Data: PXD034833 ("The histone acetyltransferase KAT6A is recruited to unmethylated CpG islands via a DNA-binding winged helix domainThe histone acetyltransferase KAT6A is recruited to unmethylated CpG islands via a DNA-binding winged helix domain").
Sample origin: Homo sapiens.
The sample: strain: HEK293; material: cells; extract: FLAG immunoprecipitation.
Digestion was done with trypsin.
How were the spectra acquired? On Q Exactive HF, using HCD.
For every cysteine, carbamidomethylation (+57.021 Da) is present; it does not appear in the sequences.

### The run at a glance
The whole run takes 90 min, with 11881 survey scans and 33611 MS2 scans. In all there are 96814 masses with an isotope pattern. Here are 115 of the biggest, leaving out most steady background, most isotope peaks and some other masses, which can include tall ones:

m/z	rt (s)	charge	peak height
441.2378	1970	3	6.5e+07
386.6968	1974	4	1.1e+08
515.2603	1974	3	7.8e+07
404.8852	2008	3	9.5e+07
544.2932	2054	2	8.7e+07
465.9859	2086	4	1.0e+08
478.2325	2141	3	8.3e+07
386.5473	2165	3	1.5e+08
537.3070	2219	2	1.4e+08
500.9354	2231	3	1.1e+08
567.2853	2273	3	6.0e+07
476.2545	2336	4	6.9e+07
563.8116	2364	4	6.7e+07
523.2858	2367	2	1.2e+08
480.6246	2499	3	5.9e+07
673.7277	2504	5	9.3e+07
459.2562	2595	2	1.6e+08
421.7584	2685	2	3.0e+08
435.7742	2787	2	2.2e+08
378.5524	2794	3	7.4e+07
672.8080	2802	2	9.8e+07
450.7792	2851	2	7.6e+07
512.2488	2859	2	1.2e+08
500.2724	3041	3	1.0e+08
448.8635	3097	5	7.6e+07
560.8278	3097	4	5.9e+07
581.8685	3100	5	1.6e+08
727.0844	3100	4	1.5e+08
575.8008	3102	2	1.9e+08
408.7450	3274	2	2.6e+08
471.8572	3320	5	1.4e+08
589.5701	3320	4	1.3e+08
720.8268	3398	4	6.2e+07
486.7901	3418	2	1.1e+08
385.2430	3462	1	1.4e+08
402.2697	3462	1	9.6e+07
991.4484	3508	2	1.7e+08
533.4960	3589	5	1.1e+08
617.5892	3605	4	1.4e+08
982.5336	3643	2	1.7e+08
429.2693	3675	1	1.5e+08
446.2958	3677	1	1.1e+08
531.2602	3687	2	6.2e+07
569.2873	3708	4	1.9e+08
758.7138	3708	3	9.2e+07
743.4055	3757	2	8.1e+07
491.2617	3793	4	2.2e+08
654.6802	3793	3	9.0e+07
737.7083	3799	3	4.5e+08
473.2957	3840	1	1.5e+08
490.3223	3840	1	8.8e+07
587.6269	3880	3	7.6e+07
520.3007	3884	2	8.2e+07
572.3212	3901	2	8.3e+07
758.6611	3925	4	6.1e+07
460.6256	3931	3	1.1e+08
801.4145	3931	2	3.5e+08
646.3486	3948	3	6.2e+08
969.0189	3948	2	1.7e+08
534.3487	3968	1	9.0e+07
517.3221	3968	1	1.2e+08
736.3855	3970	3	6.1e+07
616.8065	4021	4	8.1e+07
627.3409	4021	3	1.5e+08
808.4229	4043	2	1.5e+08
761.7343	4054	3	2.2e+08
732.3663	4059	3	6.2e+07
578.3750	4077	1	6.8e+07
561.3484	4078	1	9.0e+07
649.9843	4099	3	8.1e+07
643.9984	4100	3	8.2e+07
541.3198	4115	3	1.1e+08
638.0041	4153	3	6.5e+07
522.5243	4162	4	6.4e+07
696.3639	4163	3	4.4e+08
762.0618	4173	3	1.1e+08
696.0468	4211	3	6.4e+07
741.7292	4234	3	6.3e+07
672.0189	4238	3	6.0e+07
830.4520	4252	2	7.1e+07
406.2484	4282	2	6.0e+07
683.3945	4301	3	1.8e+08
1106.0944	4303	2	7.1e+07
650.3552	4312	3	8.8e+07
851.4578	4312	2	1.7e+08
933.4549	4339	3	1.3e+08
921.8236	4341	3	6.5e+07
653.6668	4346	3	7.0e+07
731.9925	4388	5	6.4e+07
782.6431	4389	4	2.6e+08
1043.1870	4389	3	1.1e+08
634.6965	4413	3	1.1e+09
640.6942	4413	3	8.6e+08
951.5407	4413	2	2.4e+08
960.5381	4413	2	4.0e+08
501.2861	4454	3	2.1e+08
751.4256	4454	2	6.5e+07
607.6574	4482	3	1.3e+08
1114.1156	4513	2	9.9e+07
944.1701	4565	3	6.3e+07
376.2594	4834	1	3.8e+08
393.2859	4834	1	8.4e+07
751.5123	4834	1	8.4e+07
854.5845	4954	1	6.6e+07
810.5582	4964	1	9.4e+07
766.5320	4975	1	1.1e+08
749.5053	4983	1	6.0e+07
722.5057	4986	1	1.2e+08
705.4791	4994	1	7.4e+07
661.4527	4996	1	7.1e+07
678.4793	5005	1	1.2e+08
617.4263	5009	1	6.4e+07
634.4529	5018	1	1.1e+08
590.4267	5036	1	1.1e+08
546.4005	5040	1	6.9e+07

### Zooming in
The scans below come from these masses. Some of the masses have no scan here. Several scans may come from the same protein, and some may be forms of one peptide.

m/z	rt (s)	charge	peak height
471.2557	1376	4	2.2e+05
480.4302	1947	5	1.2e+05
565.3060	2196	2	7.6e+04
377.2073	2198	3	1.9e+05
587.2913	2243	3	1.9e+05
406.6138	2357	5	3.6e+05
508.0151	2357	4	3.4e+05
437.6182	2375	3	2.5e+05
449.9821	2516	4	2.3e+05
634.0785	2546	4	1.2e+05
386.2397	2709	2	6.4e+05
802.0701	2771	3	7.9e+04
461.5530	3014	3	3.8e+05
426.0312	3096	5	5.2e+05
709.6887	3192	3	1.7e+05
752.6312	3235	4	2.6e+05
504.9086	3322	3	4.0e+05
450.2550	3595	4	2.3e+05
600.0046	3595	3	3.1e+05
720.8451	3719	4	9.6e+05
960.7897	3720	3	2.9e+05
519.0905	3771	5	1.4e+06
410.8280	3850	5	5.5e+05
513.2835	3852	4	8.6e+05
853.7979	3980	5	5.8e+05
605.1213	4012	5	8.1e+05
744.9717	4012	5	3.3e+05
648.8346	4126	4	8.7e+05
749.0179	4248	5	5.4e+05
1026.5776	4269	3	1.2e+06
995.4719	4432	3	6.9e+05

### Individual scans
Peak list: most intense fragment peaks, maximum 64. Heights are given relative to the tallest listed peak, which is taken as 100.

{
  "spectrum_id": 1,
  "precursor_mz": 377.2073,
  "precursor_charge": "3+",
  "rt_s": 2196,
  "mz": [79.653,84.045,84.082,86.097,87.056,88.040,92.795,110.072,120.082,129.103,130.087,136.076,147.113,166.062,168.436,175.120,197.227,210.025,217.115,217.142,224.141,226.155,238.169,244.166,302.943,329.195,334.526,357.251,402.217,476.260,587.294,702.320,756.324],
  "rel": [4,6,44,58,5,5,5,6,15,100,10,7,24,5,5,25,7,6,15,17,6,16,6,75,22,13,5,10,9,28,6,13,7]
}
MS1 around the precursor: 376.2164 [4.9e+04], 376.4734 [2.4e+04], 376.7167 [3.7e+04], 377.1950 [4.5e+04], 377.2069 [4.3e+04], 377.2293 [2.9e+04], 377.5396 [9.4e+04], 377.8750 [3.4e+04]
Interpreted peaks:
m/z 147.113: y1
m/z 244.166: y2
m/z 357.251: y3
m/z 402.217: b3
m/z 587.294: b5
m/z 702.320: b6
m/z 129.103: y1-H2O
m/z 130.087: y1-NH3
m/z 226.155: y2-H2O
m/z 84.082: imm(K-NH3)
m/z 86.097: imm(L/I)
m/z 87.056: imm(N)
m/z 88.040: imm(D)
Best match: KICANDAIPK
P(correct): 99%
From: Translation machinery-associated protein 16 (TMA16, Q96EY4)

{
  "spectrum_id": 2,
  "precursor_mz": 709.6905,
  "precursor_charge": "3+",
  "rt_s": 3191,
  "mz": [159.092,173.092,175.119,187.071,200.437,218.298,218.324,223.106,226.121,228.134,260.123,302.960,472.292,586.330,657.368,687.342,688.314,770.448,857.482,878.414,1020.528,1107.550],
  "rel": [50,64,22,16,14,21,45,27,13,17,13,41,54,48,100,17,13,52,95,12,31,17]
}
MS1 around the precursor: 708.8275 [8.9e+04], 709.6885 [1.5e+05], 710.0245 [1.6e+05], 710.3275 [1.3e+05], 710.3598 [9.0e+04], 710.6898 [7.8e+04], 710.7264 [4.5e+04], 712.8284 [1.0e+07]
Interpreted peaks:
m/z 175.119: y1
m/z 472.292: y4
m/z 586.330: y5
m/z 657.368: y6
m/z 770.448: y7
m/z 857.482: y8
m/z 687.342: b8
m/z 228.134: y4-NH3++
m/z 187.071: int. GE
Best match: AANKSGTGFGESYSLANPSIR
P(correct): 90%
From: Chromatin-remodeling ATPase INO80 (INO80, Q9ULG1)

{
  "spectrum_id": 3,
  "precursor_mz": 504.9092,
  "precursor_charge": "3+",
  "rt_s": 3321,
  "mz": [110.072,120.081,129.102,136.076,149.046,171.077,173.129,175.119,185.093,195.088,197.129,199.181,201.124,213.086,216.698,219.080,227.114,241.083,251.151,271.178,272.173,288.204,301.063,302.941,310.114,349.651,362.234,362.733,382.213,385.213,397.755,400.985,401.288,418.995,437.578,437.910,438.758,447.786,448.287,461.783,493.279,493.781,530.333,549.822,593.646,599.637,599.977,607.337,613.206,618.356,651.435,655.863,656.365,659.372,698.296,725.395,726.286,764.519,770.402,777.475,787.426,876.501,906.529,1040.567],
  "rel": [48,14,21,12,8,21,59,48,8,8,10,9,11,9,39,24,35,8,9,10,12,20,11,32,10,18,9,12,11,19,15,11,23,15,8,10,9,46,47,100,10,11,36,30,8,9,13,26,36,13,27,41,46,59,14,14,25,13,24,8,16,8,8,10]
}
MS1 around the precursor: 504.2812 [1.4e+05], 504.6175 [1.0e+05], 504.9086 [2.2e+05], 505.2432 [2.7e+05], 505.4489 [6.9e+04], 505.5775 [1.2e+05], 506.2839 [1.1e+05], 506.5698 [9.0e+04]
Interpreted peaks:
m/z 175.119: y1
m/z 288.204: y2
m/z 401.288: y3
m/z 530.333: y4
m/z 659.372: y5
m/z 787.426: y6
m/z 613.206: b6
m/z 726.286: b7
m/z 271.178: y2-NH3
m/z 770.402: y6-NH3
m/z 385.213: y6-H2O++
m/z 219.080: a2
m/z 698.296: a7
m/z 310.114: int. GHD
m/z 110.072: imm(H)
Best match: DMGHDGIQEEILR
P(correct): 99%
From: Chromatin-remodeling ATPase INO80 (INO80, Q9ULG1)

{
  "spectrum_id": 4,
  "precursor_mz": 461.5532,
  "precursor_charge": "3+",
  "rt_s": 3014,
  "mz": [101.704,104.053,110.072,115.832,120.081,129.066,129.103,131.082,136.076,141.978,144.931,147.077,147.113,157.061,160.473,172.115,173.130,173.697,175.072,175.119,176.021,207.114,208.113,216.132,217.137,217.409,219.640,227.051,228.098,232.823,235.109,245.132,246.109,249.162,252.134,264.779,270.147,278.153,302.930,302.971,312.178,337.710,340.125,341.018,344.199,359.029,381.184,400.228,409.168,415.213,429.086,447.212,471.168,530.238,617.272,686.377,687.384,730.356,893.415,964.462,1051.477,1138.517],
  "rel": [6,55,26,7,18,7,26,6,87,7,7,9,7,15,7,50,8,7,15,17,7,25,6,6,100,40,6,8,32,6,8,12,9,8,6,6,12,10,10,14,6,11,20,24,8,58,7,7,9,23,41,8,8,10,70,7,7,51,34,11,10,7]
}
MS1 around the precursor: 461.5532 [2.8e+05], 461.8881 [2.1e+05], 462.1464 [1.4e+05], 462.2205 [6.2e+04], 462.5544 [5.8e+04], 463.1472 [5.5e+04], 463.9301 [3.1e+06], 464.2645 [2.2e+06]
Interpreted peaks:
m/z 147.113: y1
m/z 278.153: y2
m/z 415.213: y3
m/z 208.113: y3++
m/z 530.238: y4
m/z 617.272: y5
m/z 730.356: y6
m/z 893.415: y7
m/z 447.212: y7++
m/z 964.462: y8
m/z 1051.477: y9
m/z 1138.517: y10
m/z 245.132: b2
m/z 129.103: y1-H2O
m/z 217.137: a2
m/z 147.077: int. SS-CO
m/z 157.061: int. SS-H2O
m/z 175.072: int. SS
m/z 207.114: int. AY-CO
m/z 228.098: int. SSA-H2O
m/z 235.109: int. AY
m/z 246.109: int. SSA
m/z 340.125: int. SDH
m/z 471.168: int. SDHM
m/z 104.053: imm(M)
m/z 110.072: imm(H)
m/z 136.076: imm(Y)
Best match: MLSSAYISDHMK
P(correct): 99%
From: Isoform 2 of Myc-associated zinc finger protein (MAZ, P56270-2) (or a close relative)

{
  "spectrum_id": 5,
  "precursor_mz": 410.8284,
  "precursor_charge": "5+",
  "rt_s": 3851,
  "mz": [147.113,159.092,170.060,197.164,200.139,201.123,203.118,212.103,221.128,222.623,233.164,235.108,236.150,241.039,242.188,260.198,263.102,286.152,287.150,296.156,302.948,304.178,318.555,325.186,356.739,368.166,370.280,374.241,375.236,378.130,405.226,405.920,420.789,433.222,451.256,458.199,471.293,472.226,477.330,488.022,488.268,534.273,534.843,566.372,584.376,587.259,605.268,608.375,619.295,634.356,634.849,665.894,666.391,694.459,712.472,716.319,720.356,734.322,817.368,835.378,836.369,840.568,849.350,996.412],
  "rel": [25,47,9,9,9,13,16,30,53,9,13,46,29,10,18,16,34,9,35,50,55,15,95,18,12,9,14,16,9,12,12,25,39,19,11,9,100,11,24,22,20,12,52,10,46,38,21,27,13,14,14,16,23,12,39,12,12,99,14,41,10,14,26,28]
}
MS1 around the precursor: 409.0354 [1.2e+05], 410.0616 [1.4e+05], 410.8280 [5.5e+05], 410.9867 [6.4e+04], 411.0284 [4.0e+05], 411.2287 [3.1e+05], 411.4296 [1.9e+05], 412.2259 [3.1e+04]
Interpreted peaks:
m/z 147.113: y1
m/z 260.198: y2
m/z 374.241: y3
m/z 471.293: y4
m/z 236.150: y4++
m/z 584.376: y5
m/z 712.472: y6
m/z 356.739: y6++
m/z 840.568: y7
m/z 420.789: y7++
m/z 477.330: y8++
m/z 318.555: y8+++
m/z 534.843: y9++
m/z 608.375: y10++
m/z 405.920: y10+++
m/z 665.894: y11++
m/z 405.226: b3
m/z 203.118: b3++
m/z 534.273: b4
m/z 720.356: b5
m/z 835.378: b6
m/z 242.188: y2-H2O
m/z 817.368: b6-H2O
m/z 221.128: a2
m/z 212.103: int. PN
m/z 235.108: int. DF-CO
m/z 263.102: int. DF
m/z 286.152: int. RE
m/z 304.178: int. FR
m/z 325.186: int. LPN
m/z 370.280: int. LKK
m/z 378.130: int. DFD
m/z 433.222: int. FRE
m/z 587.259: int. REWD
m/z 159.092: imm(W)
m/z 666.391: y11++ isotope
Best match: TFREWDFDLKKLPNIK
P(correct): 99%
From: Translation machinery-associated protein 16 (TMA16, Q96EY4)

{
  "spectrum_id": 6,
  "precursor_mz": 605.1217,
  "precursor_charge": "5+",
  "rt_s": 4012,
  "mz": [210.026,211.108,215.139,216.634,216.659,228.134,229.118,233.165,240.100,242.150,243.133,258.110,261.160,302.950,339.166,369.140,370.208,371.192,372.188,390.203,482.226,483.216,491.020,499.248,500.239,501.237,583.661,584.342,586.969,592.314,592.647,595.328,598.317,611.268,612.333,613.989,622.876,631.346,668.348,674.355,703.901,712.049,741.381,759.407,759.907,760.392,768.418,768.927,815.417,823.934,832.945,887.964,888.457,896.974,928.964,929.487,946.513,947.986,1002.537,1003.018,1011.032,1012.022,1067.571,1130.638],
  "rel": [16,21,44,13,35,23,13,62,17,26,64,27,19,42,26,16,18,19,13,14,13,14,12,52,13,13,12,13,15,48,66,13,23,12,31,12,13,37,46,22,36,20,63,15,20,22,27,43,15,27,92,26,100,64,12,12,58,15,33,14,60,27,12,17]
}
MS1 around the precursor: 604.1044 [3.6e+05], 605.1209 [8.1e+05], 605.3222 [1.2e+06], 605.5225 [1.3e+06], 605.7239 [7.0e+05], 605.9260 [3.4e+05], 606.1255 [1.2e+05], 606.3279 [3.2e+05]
Interpreted peaks:
m/z 1130.638: y9
m/z 703.901: y11++
m/z 768.418: y12++
m/z 832.945: y13++
m/z 896.974: y14++
m/z 598.317: y14+++
m/z 946.513: y15++
m/z 631.346: y15+++
m/z 1011.032: y16++
m/z 674.355: y16+++
m/z 1067.571: y17++
m/z 712.049: y17+++
m/z 242.150: b2
m/z 370.208: b3
m/z 499.248: b4
m/z 612.333: b5
m/z 741.381: b6
m/z 888.457: b7
m/z 759.407: y12-H2O++
m/z 759.907: y12-NH3++
m/z 823.934: y13-H2O++
m/z 887.964: y14-H2O++
m/z 482.226: b4-NH3
m/z 584.342: a5
m/z 211.108: int. EV-H2O
m/z 215.139: int. EL-CO
m/z 228.134: int. VQ
m/z 229.118: int. EV
m/z 233.165: int. FL-CO
m/z 240.100: int. QE-H2O
m/z 243.133: int. EL
m/z 258.110: int. QE
m/z 261.160: int. FL
m/z 371.192: int. QEL
m/z 372.188: int. LEF-H2O
m/z 390.203: int. LEF
m/z 768.927: y12++ isotope
Best match: LQQELEFLEVQEEYIKDEQKNLKK
P(correct): 99%
From: 26S proteasome regulatory subunit 6B (PSMC4, P43686)

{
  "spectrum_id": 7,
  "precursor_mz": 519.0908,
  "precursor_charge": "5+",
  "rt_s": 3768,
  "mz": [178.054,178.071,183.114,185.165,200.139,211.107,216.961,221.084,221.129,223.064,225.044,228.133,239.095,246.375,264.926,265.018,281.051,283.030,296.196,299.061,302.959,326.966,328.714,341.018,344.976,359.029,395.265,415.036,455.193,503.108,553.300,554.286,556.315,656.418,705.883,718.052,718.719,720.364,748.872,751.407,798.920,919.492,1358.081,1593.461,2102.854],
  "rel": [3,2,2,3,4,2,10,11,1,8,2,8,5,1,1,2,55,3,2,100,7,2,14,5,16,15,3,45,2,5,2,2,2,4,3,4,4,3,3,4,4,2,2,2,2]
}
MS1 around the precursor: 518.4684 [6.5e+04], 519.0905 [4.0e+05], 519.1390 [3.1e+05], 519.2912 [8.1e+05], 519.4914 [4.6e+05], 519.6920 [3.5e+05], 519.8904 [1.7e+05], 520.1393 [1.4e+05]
Interpreted peaks:
m/z 656.418: y5
m/z 328.714: y5++
m/z 705.883: y11++
m/z 798.920: y12++
m/z 919.492: y14++
m/z 718.052: y17+++
m/z 228.133: b2
m/z 211.107: b2-NH3
m/z 200.139: a2
Best match: LNLVGEKLQWFQNHLDPQKKR
P(correct): 90%
From: Translation machinery-associated protein 16 (TMA16, Q96EY4)

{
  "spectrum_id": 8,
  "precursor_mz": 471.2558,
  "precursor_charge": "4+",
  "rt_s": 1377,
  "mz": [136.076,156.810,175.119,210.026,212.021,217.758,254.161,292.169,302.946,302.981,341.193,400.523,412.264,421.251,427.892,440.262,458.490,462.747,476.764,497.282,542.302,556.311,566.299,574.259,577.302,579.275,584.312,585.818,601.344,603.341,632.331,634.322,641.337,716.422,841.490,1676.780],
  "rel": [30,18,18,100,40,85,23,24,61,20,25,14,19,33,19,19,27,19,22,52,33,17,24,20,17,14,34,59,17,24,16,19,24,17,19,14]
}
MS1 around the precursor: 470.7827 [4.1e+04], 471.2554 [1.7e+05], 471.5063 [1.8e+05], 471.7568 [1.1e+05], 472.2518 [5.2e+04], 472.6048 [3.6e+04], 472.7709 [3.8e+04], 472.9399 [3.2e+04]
Interpreted peaks:
m/z 841.490: y8
m/z 421.251: y8++
m/z 542.302: y10++
m/z 585.818: y11++
m/z 254.161: b2
m/z 341.193: b3
m/z 440.262: b4
m/z 497.282: b5
m/z 584.312: b6
m/z 476.764: y9-NH3++
m/z 577.302: y11-NH3++
m/z 641.337: y12-NH3++
m/z 566.299: b6-H2O
m/z 412.264: a4
Best match: RPSVGSQSNQAGQGKRPK
P(correct): 90%
From: Histone lysine demethylase PHF8 (PHF8, Q9UPP1)

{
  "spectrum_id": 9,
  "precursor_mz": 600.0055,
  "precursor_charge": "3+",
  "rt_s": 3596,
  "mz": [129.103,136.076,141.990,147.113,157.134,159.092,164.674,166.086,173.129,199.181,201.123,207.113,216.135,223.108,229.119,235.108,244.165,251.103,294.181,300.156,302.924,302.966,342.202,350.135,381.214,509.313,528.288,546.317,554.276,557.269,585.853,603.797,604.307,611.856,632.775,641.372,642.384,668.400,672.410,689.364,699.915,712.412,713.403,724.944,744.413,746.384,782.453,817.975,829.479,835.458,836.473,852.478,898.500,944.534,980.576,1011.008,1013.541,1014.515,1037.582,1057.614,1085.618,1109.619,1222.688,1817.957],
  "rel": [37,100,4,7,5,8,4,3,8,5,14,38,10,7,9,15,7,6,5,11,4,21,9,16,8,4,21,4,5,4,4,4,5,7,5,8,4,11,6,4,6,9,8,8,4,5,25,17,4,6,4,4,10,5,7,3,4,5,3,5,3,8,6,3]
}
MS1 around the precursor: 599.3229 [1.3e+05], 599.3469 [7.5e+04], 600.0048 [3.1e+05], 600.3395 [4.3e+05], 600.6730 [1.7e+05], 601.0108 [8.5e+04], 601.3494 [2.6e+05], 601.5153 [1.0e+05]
Interpreted peaks:
m/z 166.086: y1
m/z 294.181: y2
m/z 381.214: y3
m/z 509.313: y4
m/z 852.478: y7
m/z 980.576: y8
m/z 1109.619: y9
m/z 1222.688: y10
m/z 611.856: y10++
m/z 668.400: y11++
m/z 724.944: y12++
m/z 782.453: y13++
m/z 817.975: y14++
m/z 235.108: b2
m/z 350.135: b3
m/z 835.458: y7-NH3
m/z 744.413: b13-NH3++
m/z 207.113: a2
m/z 201.123: int. DL-CO
m/z 216.135: int. KS
m/z 229.119: int. DL
m/z 300.156: int. ADL
m/z 342.202: int. DLL
m/z 136.076: imm(Y)
Best match: YADLLLEKETLKSKF
P(correct): 99%
From: Cell division cycle 5-like protein (CDC5L, Q99459)

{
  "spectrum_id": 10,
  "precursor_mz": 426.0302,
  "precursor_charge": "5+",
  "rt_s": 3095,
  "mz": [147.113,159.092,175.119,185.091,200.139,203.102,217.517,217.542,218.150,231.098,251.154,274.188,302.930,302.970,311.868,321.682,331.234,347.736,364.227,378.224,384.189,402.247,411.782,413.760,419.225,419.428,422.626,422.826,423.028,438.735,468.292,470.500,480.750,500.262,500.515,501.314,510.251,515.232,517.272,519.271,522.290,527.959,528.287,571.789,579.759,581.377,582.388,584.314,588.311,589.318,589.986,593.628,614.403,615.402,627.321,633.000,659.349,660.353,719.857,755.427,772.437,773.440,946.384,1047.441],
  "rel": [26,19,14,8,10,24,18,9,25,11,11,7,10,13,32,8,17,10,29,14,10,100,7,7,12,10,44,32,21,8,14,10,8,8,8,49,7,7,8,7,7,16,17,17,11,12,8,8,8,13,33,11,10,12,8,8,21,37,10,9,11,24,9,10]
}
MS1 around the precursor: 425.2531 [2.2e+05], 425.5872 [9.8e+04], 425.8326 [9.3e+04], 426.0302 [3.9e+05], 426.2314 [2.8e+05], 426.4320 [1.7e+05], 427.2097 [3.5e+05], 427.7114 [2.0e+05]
Interpreted peaks:
m/z 147.113: y1
m/z 218.150: y2
m/z 331.234: y3
m/z 468.292: y4
m/z 581.377: y5
m/z 347.736: y6++
m/z 411.782: y7++
m/z 527.959: y13+++
m/z 589.986: y14+++
m/z 633.000: y15+++
m/z 200.139: y2-H2O
m/z 515.232: b8-NH3++
m/z 579.759: b9-NH3++
m/z 422.626: parent-NH3^5
m/z 159.092: imm(W)
m/z 422.826: parent-NH3^5 isotope
m/z 423.028: parent-NH3^5 2nd isotope
Best match: KTEWSREEEEKLLHLAK
P(correct): 99%
From: Cell division cycle 5-like protein (CDC5L, Q99459)
Probably mixed in: KFPGSAALVGAVR (3+), giving y1 175.119, y2 274.188, y4 402.247, y5 501.314, b6 588.311, y6 614.403, b7 659.349, b8 772.437

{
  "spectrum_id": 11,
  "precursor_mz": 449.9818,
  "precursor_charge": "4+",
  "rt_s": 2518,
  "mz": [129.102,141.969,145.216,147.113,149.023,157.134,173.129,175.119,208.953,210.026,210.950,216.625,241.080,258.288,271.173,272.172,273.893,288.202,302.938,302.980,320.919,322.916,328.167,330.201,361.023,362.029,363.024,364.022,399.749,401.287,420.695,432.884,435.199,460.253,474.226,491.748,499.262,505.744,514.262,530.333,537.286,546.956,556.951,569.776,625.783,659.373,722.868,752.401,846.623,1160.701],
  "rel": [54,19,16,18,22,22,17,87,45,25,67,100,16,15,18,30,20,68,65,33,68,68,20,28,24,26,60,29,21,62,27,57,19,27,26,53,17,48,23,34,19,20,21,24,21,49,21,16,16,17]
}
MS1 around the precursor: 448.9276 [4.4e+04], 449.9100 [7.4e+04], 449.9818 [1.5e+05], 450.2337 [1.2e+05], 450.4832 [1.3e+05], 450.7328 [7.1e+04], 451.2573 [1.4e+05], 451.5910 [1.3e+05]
Against scan 3, the neutral mass is about 284.19 Da heavier. Shared peaks include that scan's y1, y2, y3, y4 and y5.
Interpreted peaks:
m/z 175.119: y1
m/z 288.202: y2
m/z 401.287: y3
m/z 530.333: y4
m/z 659.373: y5
m/z 556.951: y14+++
m/z 420.695: b7++
m/z 505.744: b9++
m/z 569.776: b10++
m/z 271.173: y2-NH3
m/z 625.783: b11-NH3++
Best match: KRDMGHDGIQEEILR
P(correct): 99%
From: Chromatin-remodeling ATPase INO80 (INO80, Q9ULG1)

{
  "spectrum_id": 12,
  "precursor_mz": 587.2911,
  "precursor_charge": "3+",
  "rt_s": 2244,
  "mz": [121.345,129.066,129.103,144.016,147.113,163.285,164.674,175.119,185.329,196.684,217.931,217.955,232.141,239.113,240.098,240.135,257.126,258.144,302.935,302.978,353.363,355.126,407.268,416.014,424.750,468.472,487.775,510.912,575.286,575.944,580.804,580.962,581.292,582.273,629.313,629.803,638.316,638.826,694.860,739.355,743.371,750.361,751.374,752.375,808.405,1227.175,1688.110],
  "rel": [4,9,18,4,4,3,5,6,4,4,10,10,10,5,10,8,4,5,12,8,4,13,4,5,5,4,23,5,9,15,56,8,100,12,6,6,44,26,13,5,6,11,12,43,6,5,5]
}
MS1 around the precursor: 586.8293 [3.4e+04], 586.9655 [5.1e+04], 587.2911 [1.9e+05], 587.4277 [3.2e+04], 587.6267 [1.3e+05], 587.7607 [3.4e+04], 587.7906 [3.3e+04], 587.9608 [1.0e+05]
Interpreted peaks:
m/z 175.119: y1
m/z 232.141: y2
m/z 487.775: y8++
m/z 580.804: y10++
m/z 638.316: y11++
m/z 694.860: y12++
m/z 752.375: y13++
m/z 257.126: b2
m/z 629.313: y11-H2O++
m/z 629.803: y11-NH3++
m/z 743.371: y13-H2O++
m/z 239.113: b2-H2O
m/z 240.098: b2-NH3
m/z 355.126: b3-NH3
m/z 581.292: parent-H2O+++
m/z 240.135: int. EK-H2O
m/z 258.144: int. EK
Best match: QQDLDGELRSEKEGR
P(correct): 99%
From: Cell division cycle 5-like protein (CDC5L, Q99459)

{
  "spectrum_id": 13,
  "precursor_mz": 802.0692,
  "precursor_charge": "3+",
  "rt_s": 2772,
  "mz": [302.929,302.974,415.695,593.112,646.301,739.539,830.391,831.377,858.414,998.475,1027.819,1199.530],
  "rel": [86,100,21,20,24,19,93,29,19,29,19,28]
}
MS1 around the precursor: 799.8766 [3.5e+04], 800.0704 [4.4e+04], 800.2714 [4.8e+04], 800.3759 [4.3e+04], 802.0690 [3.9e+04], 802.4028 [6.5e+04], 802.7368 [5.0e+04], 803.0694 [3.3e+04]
Interpreted peaks:
m/z 646.301: y7
m/z 830.391: y9
m/z 415.695: y9++
m/z 998.475: y11
m/z 1199.530: y14
Best match: LKEPGPPLASSQGGSPAPSPAGCGGK
P(correct): 60%
From: Male-specific lethal 1 homolog (MSL1, Q68DK7), if the peptide is right

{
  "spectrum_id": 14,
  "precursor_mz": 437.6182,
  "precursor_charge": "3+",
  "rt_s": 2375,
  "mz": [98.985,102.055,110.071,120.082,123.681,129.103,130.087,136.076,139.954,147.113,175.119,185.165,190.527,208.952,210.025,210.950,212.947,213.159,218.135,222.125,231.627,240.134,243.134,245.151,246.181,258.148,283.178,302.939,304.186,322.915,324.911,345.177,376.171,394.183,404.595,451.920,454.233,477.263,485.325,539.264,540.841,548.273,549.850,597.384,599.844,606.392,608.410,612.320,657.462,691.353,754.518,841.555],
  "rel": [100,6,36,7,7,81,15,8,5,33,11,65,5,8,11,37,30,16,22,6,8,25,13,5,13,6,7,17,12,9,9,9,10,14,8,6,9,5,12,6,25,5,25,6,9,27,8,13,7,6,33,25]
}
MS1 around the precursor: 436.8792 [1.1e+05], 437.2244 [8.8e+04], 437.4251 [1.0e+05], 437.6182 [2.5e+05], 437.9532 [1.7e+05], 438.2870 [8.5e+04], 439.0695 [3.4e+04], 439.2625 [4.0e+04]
Interpreted peaks:
m/z 147.113: y1
m/z 246.181: y2
m/z 657.462: y6
m/z 754.518: y7
m/z 841.555: y8
m/z 485.325: y9++
m/z 549.850: y10++
m/z 606.392: y11++
m/z 404.595: y11+++
m/z 213.159: b2
m/z 129.103: y1-H2O
m/z 130.087: y1-NH3
m/z 540.841: y10-H2O++
m/z 597.384: y11-H2O++
m/z 185.165: a2
m/z 283.178: int. PGK
m/z 345.177: int. EKS
m/z 608.410: int. PGKLLV
m/z 102.055: imm(E)
Best match: VLEKSPGKLLVK
P(correct): 99%
From: Methyl-CpG-binding protein 2 (MECP2, P51608)

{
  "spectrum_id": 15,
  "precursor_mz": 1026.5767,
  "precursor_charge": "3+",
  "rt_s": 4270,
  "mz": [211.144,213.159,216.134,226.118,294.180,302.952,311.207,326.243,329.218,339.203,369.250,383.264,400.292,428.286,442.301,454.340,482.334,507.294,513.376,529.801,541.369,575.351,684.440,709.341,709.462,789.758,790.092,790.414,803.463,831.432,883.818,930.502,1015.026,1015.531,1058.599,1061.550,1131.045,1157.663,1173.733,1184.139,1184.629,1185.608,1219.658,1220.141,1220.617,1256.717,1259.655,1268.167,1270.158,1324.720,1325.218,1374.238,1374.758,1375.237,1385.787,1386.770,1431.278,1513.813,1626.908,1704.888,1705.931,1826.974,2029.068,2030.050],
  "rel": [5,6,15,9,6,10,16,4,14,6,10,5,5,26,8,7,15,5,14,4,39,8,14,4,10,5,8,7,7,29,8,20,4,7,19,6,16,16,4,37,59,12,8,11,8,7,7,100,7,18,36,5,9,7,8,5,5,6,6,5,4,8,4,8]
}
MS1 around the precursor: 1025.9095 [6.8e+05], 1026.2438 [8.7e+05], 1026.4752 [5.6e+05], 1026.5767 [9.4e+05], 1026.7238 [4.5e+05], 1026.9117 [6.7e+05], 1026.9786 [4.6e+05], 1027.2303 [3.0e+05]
Interpreted peaks:
m/z 831.432: y8
m/z 930.502: y9
m/z 1058.599: y10
m/z 529.801: y10++
m/z 1157.663: y11
m/z 1256.717: y12
m/z 1385.787: y13
m/z 1513.813: y14
m/z 1626.908: y15
m/z 1826.974: y17
m/z 2029.068: y19
m/z 1015.026: y19++
m/z 1184.139: y22++
m/z 1219.658: y23++
m/z 1268.167: y24++
m/z 1324.720: y25++
m/z 1374.238: y26++
m/z 216.134: b2
m/z 329.218: b3
m/z 428.286: b4
m/z 541.369: b5
m/z 709.462: b7
m/z 1259.655: y24-NH3++
m/z 311.207: b3-H2O
m/z 400.292: a4
m/z 513.376: a5
m/z 211.144: int. LP
m/z 213.159: int. LV
m/z 226.118: int. PQ
m/z 326.243: int. LVL
m/z 339.203: int. PQI
m/z 454.340: int. KLVL
m/z 507.294: int. PAPQI
m/z 1015.531: y19++ isotope
m/z 1325.218: y25++ isotope
Best match: SKLVLPAPQISDAELQEVVKVGQASEIAR selected as M+2
P(correct): 99%
From: Cell division cycle 5-like protein (CDC5L, Q99459)

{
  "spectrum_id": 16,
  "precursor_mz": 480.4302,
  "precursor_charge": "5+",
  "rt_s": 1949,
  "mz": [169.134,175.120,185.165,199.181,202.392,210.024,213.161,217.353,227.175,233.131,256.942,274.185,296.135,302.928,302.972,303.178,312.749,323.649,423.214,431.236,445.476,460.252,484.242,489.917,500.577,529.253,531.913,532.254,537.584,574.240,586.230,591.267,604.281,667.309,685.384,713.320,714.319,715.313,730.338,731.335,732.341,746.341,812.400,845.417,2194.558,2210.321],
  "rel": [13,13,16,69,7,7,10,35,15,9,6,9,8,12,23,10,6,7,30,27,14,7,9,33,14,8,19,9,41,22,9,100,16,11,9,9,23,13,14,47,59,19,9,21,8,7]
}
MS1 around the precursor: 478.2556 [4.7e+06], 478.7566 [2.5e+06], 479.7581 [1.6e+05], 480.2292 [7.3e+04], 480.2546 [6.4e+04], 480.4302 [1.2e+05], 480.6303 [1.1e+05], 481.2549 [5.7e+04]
Interpreted peaks:
m/z 175.120: y1
m/z 303.178: y2
m/z 431.236: y3
m/z 591.267: y4
m/z 296.135: y4++
m/z 732.341: y11++
m/z 484.242: b12+++
m/z 537.584: b13+++
m/z 574.240: y4-NH3
Best match: HKLSHSDEKPYQCPVCQQR selected as M+1
P(correct): 90%
From: Isoform 2 of Myc-associated zinc finger protein (MAZ, P56270-2) (or a close relative)

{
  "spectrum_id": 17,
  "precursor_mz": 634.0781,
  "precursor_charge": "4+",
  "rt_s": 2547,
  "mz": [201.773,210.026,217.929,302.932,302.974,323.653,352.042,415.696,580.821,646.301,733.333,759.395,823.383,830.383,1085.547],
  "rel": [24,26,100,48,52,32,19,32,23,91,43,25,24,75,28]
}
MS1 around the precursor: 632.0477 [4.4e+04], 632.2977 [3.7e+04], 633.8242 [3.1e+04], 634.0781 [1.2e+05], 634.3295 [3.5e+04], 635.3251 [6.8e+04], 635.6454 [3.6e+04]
Interpreted peaks:
m/z 646.301: y7
m/z 323.653: y7++
m/z 733.333: y8
m/z 830.383: y9
m/z 415.696: y9++
m/z 759.395: b16-NH3++
Best match: KLKEPGPPLASSQGGSPAPSPAGCGGK selected as M+1
P(correct): 60%
From: Male-specific lethal 1 homolog (MSL1, Q68DK7), if the peptide is right

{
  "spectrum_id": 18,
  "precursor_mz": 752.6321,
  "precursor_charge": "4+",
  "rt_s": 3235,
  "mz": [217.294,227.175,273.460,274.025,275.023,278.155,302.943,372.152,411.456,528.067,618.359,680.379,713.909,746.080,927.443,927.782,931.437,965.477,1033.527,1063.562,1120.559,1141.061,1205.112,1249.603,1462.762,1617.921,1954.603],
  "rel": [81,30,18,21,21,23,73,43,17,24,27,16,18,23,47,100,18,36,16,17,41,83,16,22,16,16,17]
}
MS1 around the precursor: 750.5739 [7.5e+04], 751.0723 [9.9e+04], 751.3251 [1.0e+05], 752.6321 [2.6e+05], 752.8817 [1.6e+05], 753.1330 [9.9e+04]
Interpreted peaks:
m/z 278.155: y2
m/z 1033.527: y8
m/z 1120.559: y9
m/z 1462.762: y12
m/z 1141.061: y19++
m/z 1205.112: y20++
m/z 927.443: y24+++
m/z 227.175: b2
m/z 372.152: int. GENA
m/z 927.782: y24+++ isotope
Best match: ILGENAKPNYGCQVTIQSEQEKQLMK selected as M+1
P(correct): 90%
From: Activating signal cointegrator 1 complex subunit 3 (ASCC3, Q8N3C0)

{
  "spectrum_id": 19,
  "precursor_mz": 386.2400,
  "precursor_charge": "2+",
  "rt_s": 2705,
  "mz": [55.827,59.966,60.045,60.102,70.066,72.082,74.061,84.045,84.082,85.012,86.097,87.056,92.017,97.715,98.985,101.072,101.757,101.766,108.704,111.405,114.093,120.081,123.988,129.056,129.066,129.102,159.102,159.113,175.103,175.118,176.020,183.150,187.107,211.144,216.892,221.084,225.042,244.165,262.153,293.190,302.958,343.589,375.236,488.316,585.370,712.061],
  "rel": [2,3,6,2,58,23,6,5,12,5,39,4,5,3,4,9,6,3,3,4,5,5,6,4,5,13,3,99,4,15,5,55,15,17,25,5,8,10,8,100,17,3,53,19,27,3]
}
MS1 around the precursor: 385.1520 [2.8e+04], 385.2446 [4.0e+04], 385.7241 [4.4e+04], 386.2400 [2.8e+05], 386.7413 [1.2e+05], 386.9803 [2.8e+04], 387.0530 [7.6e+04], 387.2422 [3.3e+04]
Interpreted peaks:
m/z 175.118: y1
m/z 262.153: y2
m/z 375.236: y3
m/z 488.316: y4
m/z 585.370: y5
m/z 293.190: y5++
m/z 187.107: b2
m/z 60.045: a1
m/z 159.113: a2
m/z 183.150: int. PI-CO
m/z 211.144: int. PI
m/z 70.066: imm(P)
m/z 72.082: imm(V)
m/z 86.097: imm(L/I)
Best match: SVPILSR
P(correct): 99%
From: Activating signal cointegrator 1 complex subunit 3 (ASCC3, Q8N3C0)

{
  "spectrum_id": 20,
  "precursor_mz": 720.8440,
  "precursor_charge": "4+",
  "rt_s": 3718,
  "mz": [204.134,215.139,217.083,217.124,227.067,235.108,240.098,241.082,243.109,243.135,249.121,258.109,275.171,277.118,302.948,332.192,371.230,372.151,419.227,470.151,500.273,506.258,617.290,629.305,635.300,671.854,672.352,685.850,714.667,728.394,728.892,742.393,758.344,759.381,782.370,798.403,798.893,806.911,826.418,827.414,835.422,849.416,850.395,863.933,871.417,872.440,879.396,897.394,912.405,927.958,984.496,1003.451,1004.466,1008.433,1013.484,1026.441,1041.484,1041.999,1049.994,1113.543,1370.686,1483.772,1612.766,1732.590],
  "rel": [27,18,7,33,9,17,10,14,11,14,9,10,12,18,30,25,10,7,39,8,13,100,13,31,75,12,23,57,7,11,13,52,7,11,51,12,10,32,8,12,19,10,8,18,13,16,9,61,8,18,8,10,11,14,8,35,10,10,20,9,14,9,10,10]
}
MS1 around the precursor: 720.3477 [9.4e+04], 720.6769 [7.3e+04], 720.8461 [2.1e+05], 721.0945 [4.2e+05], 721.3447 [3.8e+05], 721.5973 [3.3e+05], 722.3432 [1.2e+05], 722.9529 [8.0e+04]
Interpreted peaks:
m/z 204.134: y2
m/z 275.171: y3
m/z 332.192: y4
m/z 419.227: y5
m/z 506.258: y6
m/z 635.300: y7
m/z 782.370: y8
m/z 897.394: y9
m/z 1026.441: y10
m/z 243.135: b2
m/z 371.230: b3
m/z 500.273: b4
m/z 742.393: b6
m/z 629.305: b10++
m/z 1370.686: b11
m/z 685.850: b11++
m/z 1483.772: b12
m/z 806.911: b13++
m/z 835.422: b14++
m/z 863.933: b15++
m/z 927.958: b16++
m/z 1049.994: b18++
m/z 850.395: b22+++
m/z 617.290: y7-H2O
m/z 879.396: y9-H2O
m/z 1008.433: y10-H2O
m/z 826.418: b7-NH3
m/z 798.403: b13-NH3++
m/z 1041.484: b18-NH3++
m/z 215.139: a2
m/z 217.083: int. ES
m/z 240.098: int. QE-H2O
m/z 243.109: int. GGQ
m/z 249.121: int. FE-CO
m/z 258.109: int. QE
m/z 277.118: int. FE
m/z 372.151: int. EGGQ
Best match: LEKEIETYHNLLEGGQEDFESSGAGK
P(correct): 99%
From: Keratin, type I cytoskeletal 9 (KRT9, P35527) (or a close relative), a common contaminant

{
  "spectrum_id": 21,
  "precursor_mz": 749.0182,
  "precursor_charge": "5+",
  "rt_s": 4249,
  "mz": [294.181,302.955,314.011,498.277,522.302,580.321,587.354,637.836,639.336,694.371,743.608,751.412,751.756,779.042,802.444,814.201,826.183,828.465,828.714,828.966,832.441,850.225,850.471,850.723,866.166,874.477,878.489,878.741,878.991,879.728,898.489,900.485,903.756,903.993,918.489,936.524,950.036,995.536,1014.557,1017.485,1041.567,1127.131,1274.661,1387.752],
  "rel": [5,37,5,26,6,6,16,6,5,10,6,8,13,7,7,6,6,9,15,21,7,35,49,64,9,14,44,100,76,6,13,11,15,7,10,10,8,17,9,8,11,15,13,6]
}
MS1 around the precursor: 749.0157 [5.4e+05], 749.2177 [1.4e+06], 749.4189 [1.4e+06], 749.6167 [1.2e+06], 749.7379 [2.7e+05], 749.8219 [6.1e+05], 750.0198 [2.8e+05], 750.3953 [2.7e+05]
Interpreted peaks:
m/z 580.321: y9++
m/z 1274.661: y10
m/z 694.371: y11++
m/z 950.036: y16++
m/z 1014.557: y17++
m/z 1127.131: y19++
m/z 751.756: y19+++
m/z 936.524: y24+++
Best match: MVISGGNFKPDTLKPKEVVSLLLDDEELEKKLR
P(correct): 60%
From: Chromatin-remodeling ATPase INO80 (INO80, Q9ULG1), if the peptide is right

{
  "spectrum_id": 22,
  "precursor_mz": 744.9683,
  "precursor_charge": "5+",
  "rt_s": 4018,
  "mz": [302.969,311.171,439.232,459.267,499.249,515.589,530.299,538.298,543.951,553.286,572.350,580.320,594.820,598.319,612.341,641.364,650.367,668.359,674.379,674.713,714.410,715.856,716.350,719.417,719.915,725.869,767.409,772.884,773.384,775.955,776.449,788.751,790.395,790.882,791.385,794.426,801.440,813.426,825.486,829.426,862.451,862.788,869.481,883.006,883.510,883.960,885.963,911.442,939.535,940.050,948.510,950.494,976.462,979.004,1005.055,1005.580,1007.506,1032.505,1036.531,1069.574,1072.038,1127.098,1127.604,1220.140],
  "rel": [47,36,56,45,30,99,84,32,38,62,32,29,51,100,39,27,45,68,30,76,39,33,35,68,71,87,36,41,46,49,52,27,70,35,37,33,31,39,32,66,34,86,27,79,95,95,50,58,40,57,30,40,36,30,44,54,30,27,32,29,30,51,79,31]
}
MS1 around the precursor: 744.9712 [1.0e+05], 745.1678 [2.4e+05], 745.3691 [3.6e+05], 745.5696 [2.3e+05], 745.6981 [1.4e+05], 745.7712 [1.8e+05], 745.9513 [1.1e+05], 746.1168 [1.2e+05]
Interpreted peaks:
m/z 459.267: y5
m/z 572.350: y6
m/z 530.299: y12++
m/z 594.820: y13++
m/z 668.359: y14++
m/z 725.869: y15++
m/z 790.395: y16++
m/z 911.442: y19++
m/z 1032.505: y21++
m/z 715.856: b11++
m/z 772.884: b12++
m/z 515.589: b12+++
m/z 829.426: b13++
m/z 553.286: b13+++
m/z 885.963: b14++
m/z 950.494: b15++
m/z 979.004: b16++
m/z 1007.506: b17++
m/z 773.384: b12++ isotope
Best match: MRLEKEIETYHNLLEGGQEDFESSGAGKIGLGGR
P(correct): 90%
From: Keratin, type I cytoskeletal 9 (KRT9, P35527) (or a close relative), a common contaminant

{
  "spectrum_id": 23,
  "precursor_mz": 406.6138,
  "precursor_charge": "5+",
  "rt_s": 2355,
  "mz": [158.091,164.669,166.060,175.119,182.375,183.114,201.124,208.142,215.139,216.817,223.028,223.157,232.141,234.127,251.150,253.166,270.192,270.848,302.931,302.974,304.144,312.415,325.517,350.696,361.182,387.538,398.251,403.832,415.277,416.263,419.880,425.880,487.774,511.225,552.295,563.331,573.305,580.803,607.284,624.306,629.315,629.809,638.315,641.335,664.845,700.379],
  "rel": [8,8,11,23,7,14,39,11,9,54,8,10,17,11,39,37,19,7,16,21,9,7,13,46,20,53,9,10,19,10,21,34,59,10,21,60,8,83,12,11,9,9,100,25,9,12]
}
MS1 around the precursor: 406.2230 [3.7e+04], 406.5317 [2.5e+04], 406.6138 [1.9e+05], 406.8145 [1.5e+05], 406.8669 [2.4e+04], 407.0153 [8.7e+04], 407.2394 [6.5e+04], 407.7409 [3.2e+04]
Compared with scan 12, the neutral mass is about 269.18 Da heavier. Recurring here: that scan's y1, y2, y8++, y10++ and y11++.
Interpreted peaks:
m/z 175.119: y1
m/z 232.141: y2
m/z 361.182: y3
m/z 487.774: y8++
m/z 325.517: y8+++
m/z 552.295: y9++
m/z 580.803: y10++
m/z 387.538: y10+++
m/z 638.315: y11++
m/z 425.880: y11+++
m/z 270.192: b2
m/z 398.251: b3
m/z 641.335: b5
m/z 158.091: y1-NH3
m/z 629.315: y11-H2O++
m/z 629.809: y11-NH3++
m/z 253.166: b2-NH3
m/z 624.306: b5-NH3
Best match: LRQQDLDGELRSEKEGR
P(correct): 99%
From: Cell division cycle 5-like protein (CDC5L, Q99459)

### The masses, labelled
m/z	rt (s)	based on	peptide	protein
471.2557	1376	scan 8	RPSVGSQSNQAGQGKRPK	PHF8
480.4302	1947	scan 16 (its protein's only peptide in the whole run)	HKLSHSDEKPYQCPVCQQR selected as M+1	MAZ (or a close relative) (rests on one peptide)
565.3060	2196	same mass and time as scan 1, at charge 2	KICANDAIPK	TMA16
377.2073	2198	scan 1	KICANDAIPK	TMA16
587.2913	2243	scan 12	QQDLDGELRSEKEGR	CDC5L
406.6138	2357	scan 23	LRQQDLDGELRSEKEGR	CDC5L
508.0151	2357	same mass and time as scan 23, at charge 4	LRQQDLDGELRSEKEGR	CDC5L
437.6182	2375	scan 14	VLEKSPGKLLVK	MECP2
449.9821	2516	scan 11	KRDMGHDGIQEEILR	INO80
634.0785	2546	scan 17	KLKEPGPPLASSQGGSPAPSPAGCGGK selected as M+1 (uncertain)	MSL1, if the peptide is right
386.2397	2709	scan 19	SVPILSR	ASCC3
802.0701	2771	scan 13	LKEPGPPLASSQGGSPAPSPAGCGGK (uncertain)	MSL1, if the peptide is right
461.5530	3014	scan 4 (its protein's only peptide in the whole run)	MLSSAYISDHMK	MAZ (or a close relative) (rests on one peptide)
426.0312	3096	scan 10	KTEWSREEEEKLLHLAK	CDC5L
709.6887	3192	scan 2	AANKSGTGFGESYSLANPSIR	INO80
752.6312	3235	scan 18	ILGENAKPNYGCQVTIQSEQEKQLMK selected as M+1	ASCC3
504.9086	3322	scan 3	DMGHDGIQEEILR	INO80
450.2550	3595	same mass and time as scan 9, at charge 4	YADLLLEKETLKSKF	CDC5L
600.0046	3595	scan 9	YADLLLEKETLKSKF	CDC5L
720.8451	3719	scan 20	LEKEIETYHNLLEGGQEDFESSGAGK	KRT9 (or a close relative), a contaminant
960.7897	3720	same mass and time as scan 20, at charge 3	LEKEIETYHNLLEGGQEDFESSGAGK	KRT9 (or a close relative), a contaminant
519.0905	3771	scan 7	LNLVGEKLQWFQNHLDPQKKR	TMA16
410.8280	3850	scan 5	TFREWDFDLKKLPNIK	TMA16
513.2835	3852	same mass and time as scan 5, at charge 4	TFREWDFDLKKLPNIK	TMA16
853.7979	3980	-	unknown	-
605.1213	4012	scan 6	LQQELEFLEVQEEYIKDEQKNLKK	PSMC4
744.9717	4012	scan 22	MRLEKEIETYHNLLEGGQEDFESSGAGKIGLGGR	KRT9 (or a close relative), a contaminant
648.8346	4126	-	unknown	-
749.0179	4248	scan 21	MVISGGNFKPDTLKPKEVVSLLLDDEELEKKLR (uncertain)	INO80, if the peptide is right
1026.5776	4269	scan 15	SKLVLPAPQISDAELQEVVKVGQASEIAR selected as M+2	CDC5L
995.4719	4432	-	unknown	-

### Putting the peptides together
- Scans 1, 5 and 7: 3 peptides of Translation machinery-associated protein 16 (TMA16, Q96EY4). These scans cover residues 48-68, 142-157 and 160-169 of its 203 residues.
- Scans 2, 3 and 11: 3 peptides of Chromatin-remodeling ATPase INO80 (INO80, Q9ULG1). These scans cover residues 402-416 and 483-503 of its 1556 residues. Scan 21 may belong here too.
- Scans 4 and 16: 2 peptides of Isoform 2 of Myc-associated zinc finger protein (MAZ, P56270-2). These scans cover residues 297-315 and 400-411 of its 493 residues. Each could also come from a close relative.
- Scans 9, 10, 12, 15 and 23: 5 peptides of Cell division cycle 5-like protein (CDC5L, Q99459). These scans cover residues 60-76, 242-258, 293-321 and 788-802 of its 802 residues.
- Scans 18 and 19: 2 peptides of Activating signal cointegrator 1 complex subunit 3 (ASCC3, Q8N3C0). These scans cover residues 313-338 and 385-391 of its 2202 residues.
- Scans 20 and 22: 2 peptides of Keratin, type I cytoskeletal 9 (KRT9, P35527), a common contaminant. These scans cover residues 445-478 of its 623 residues.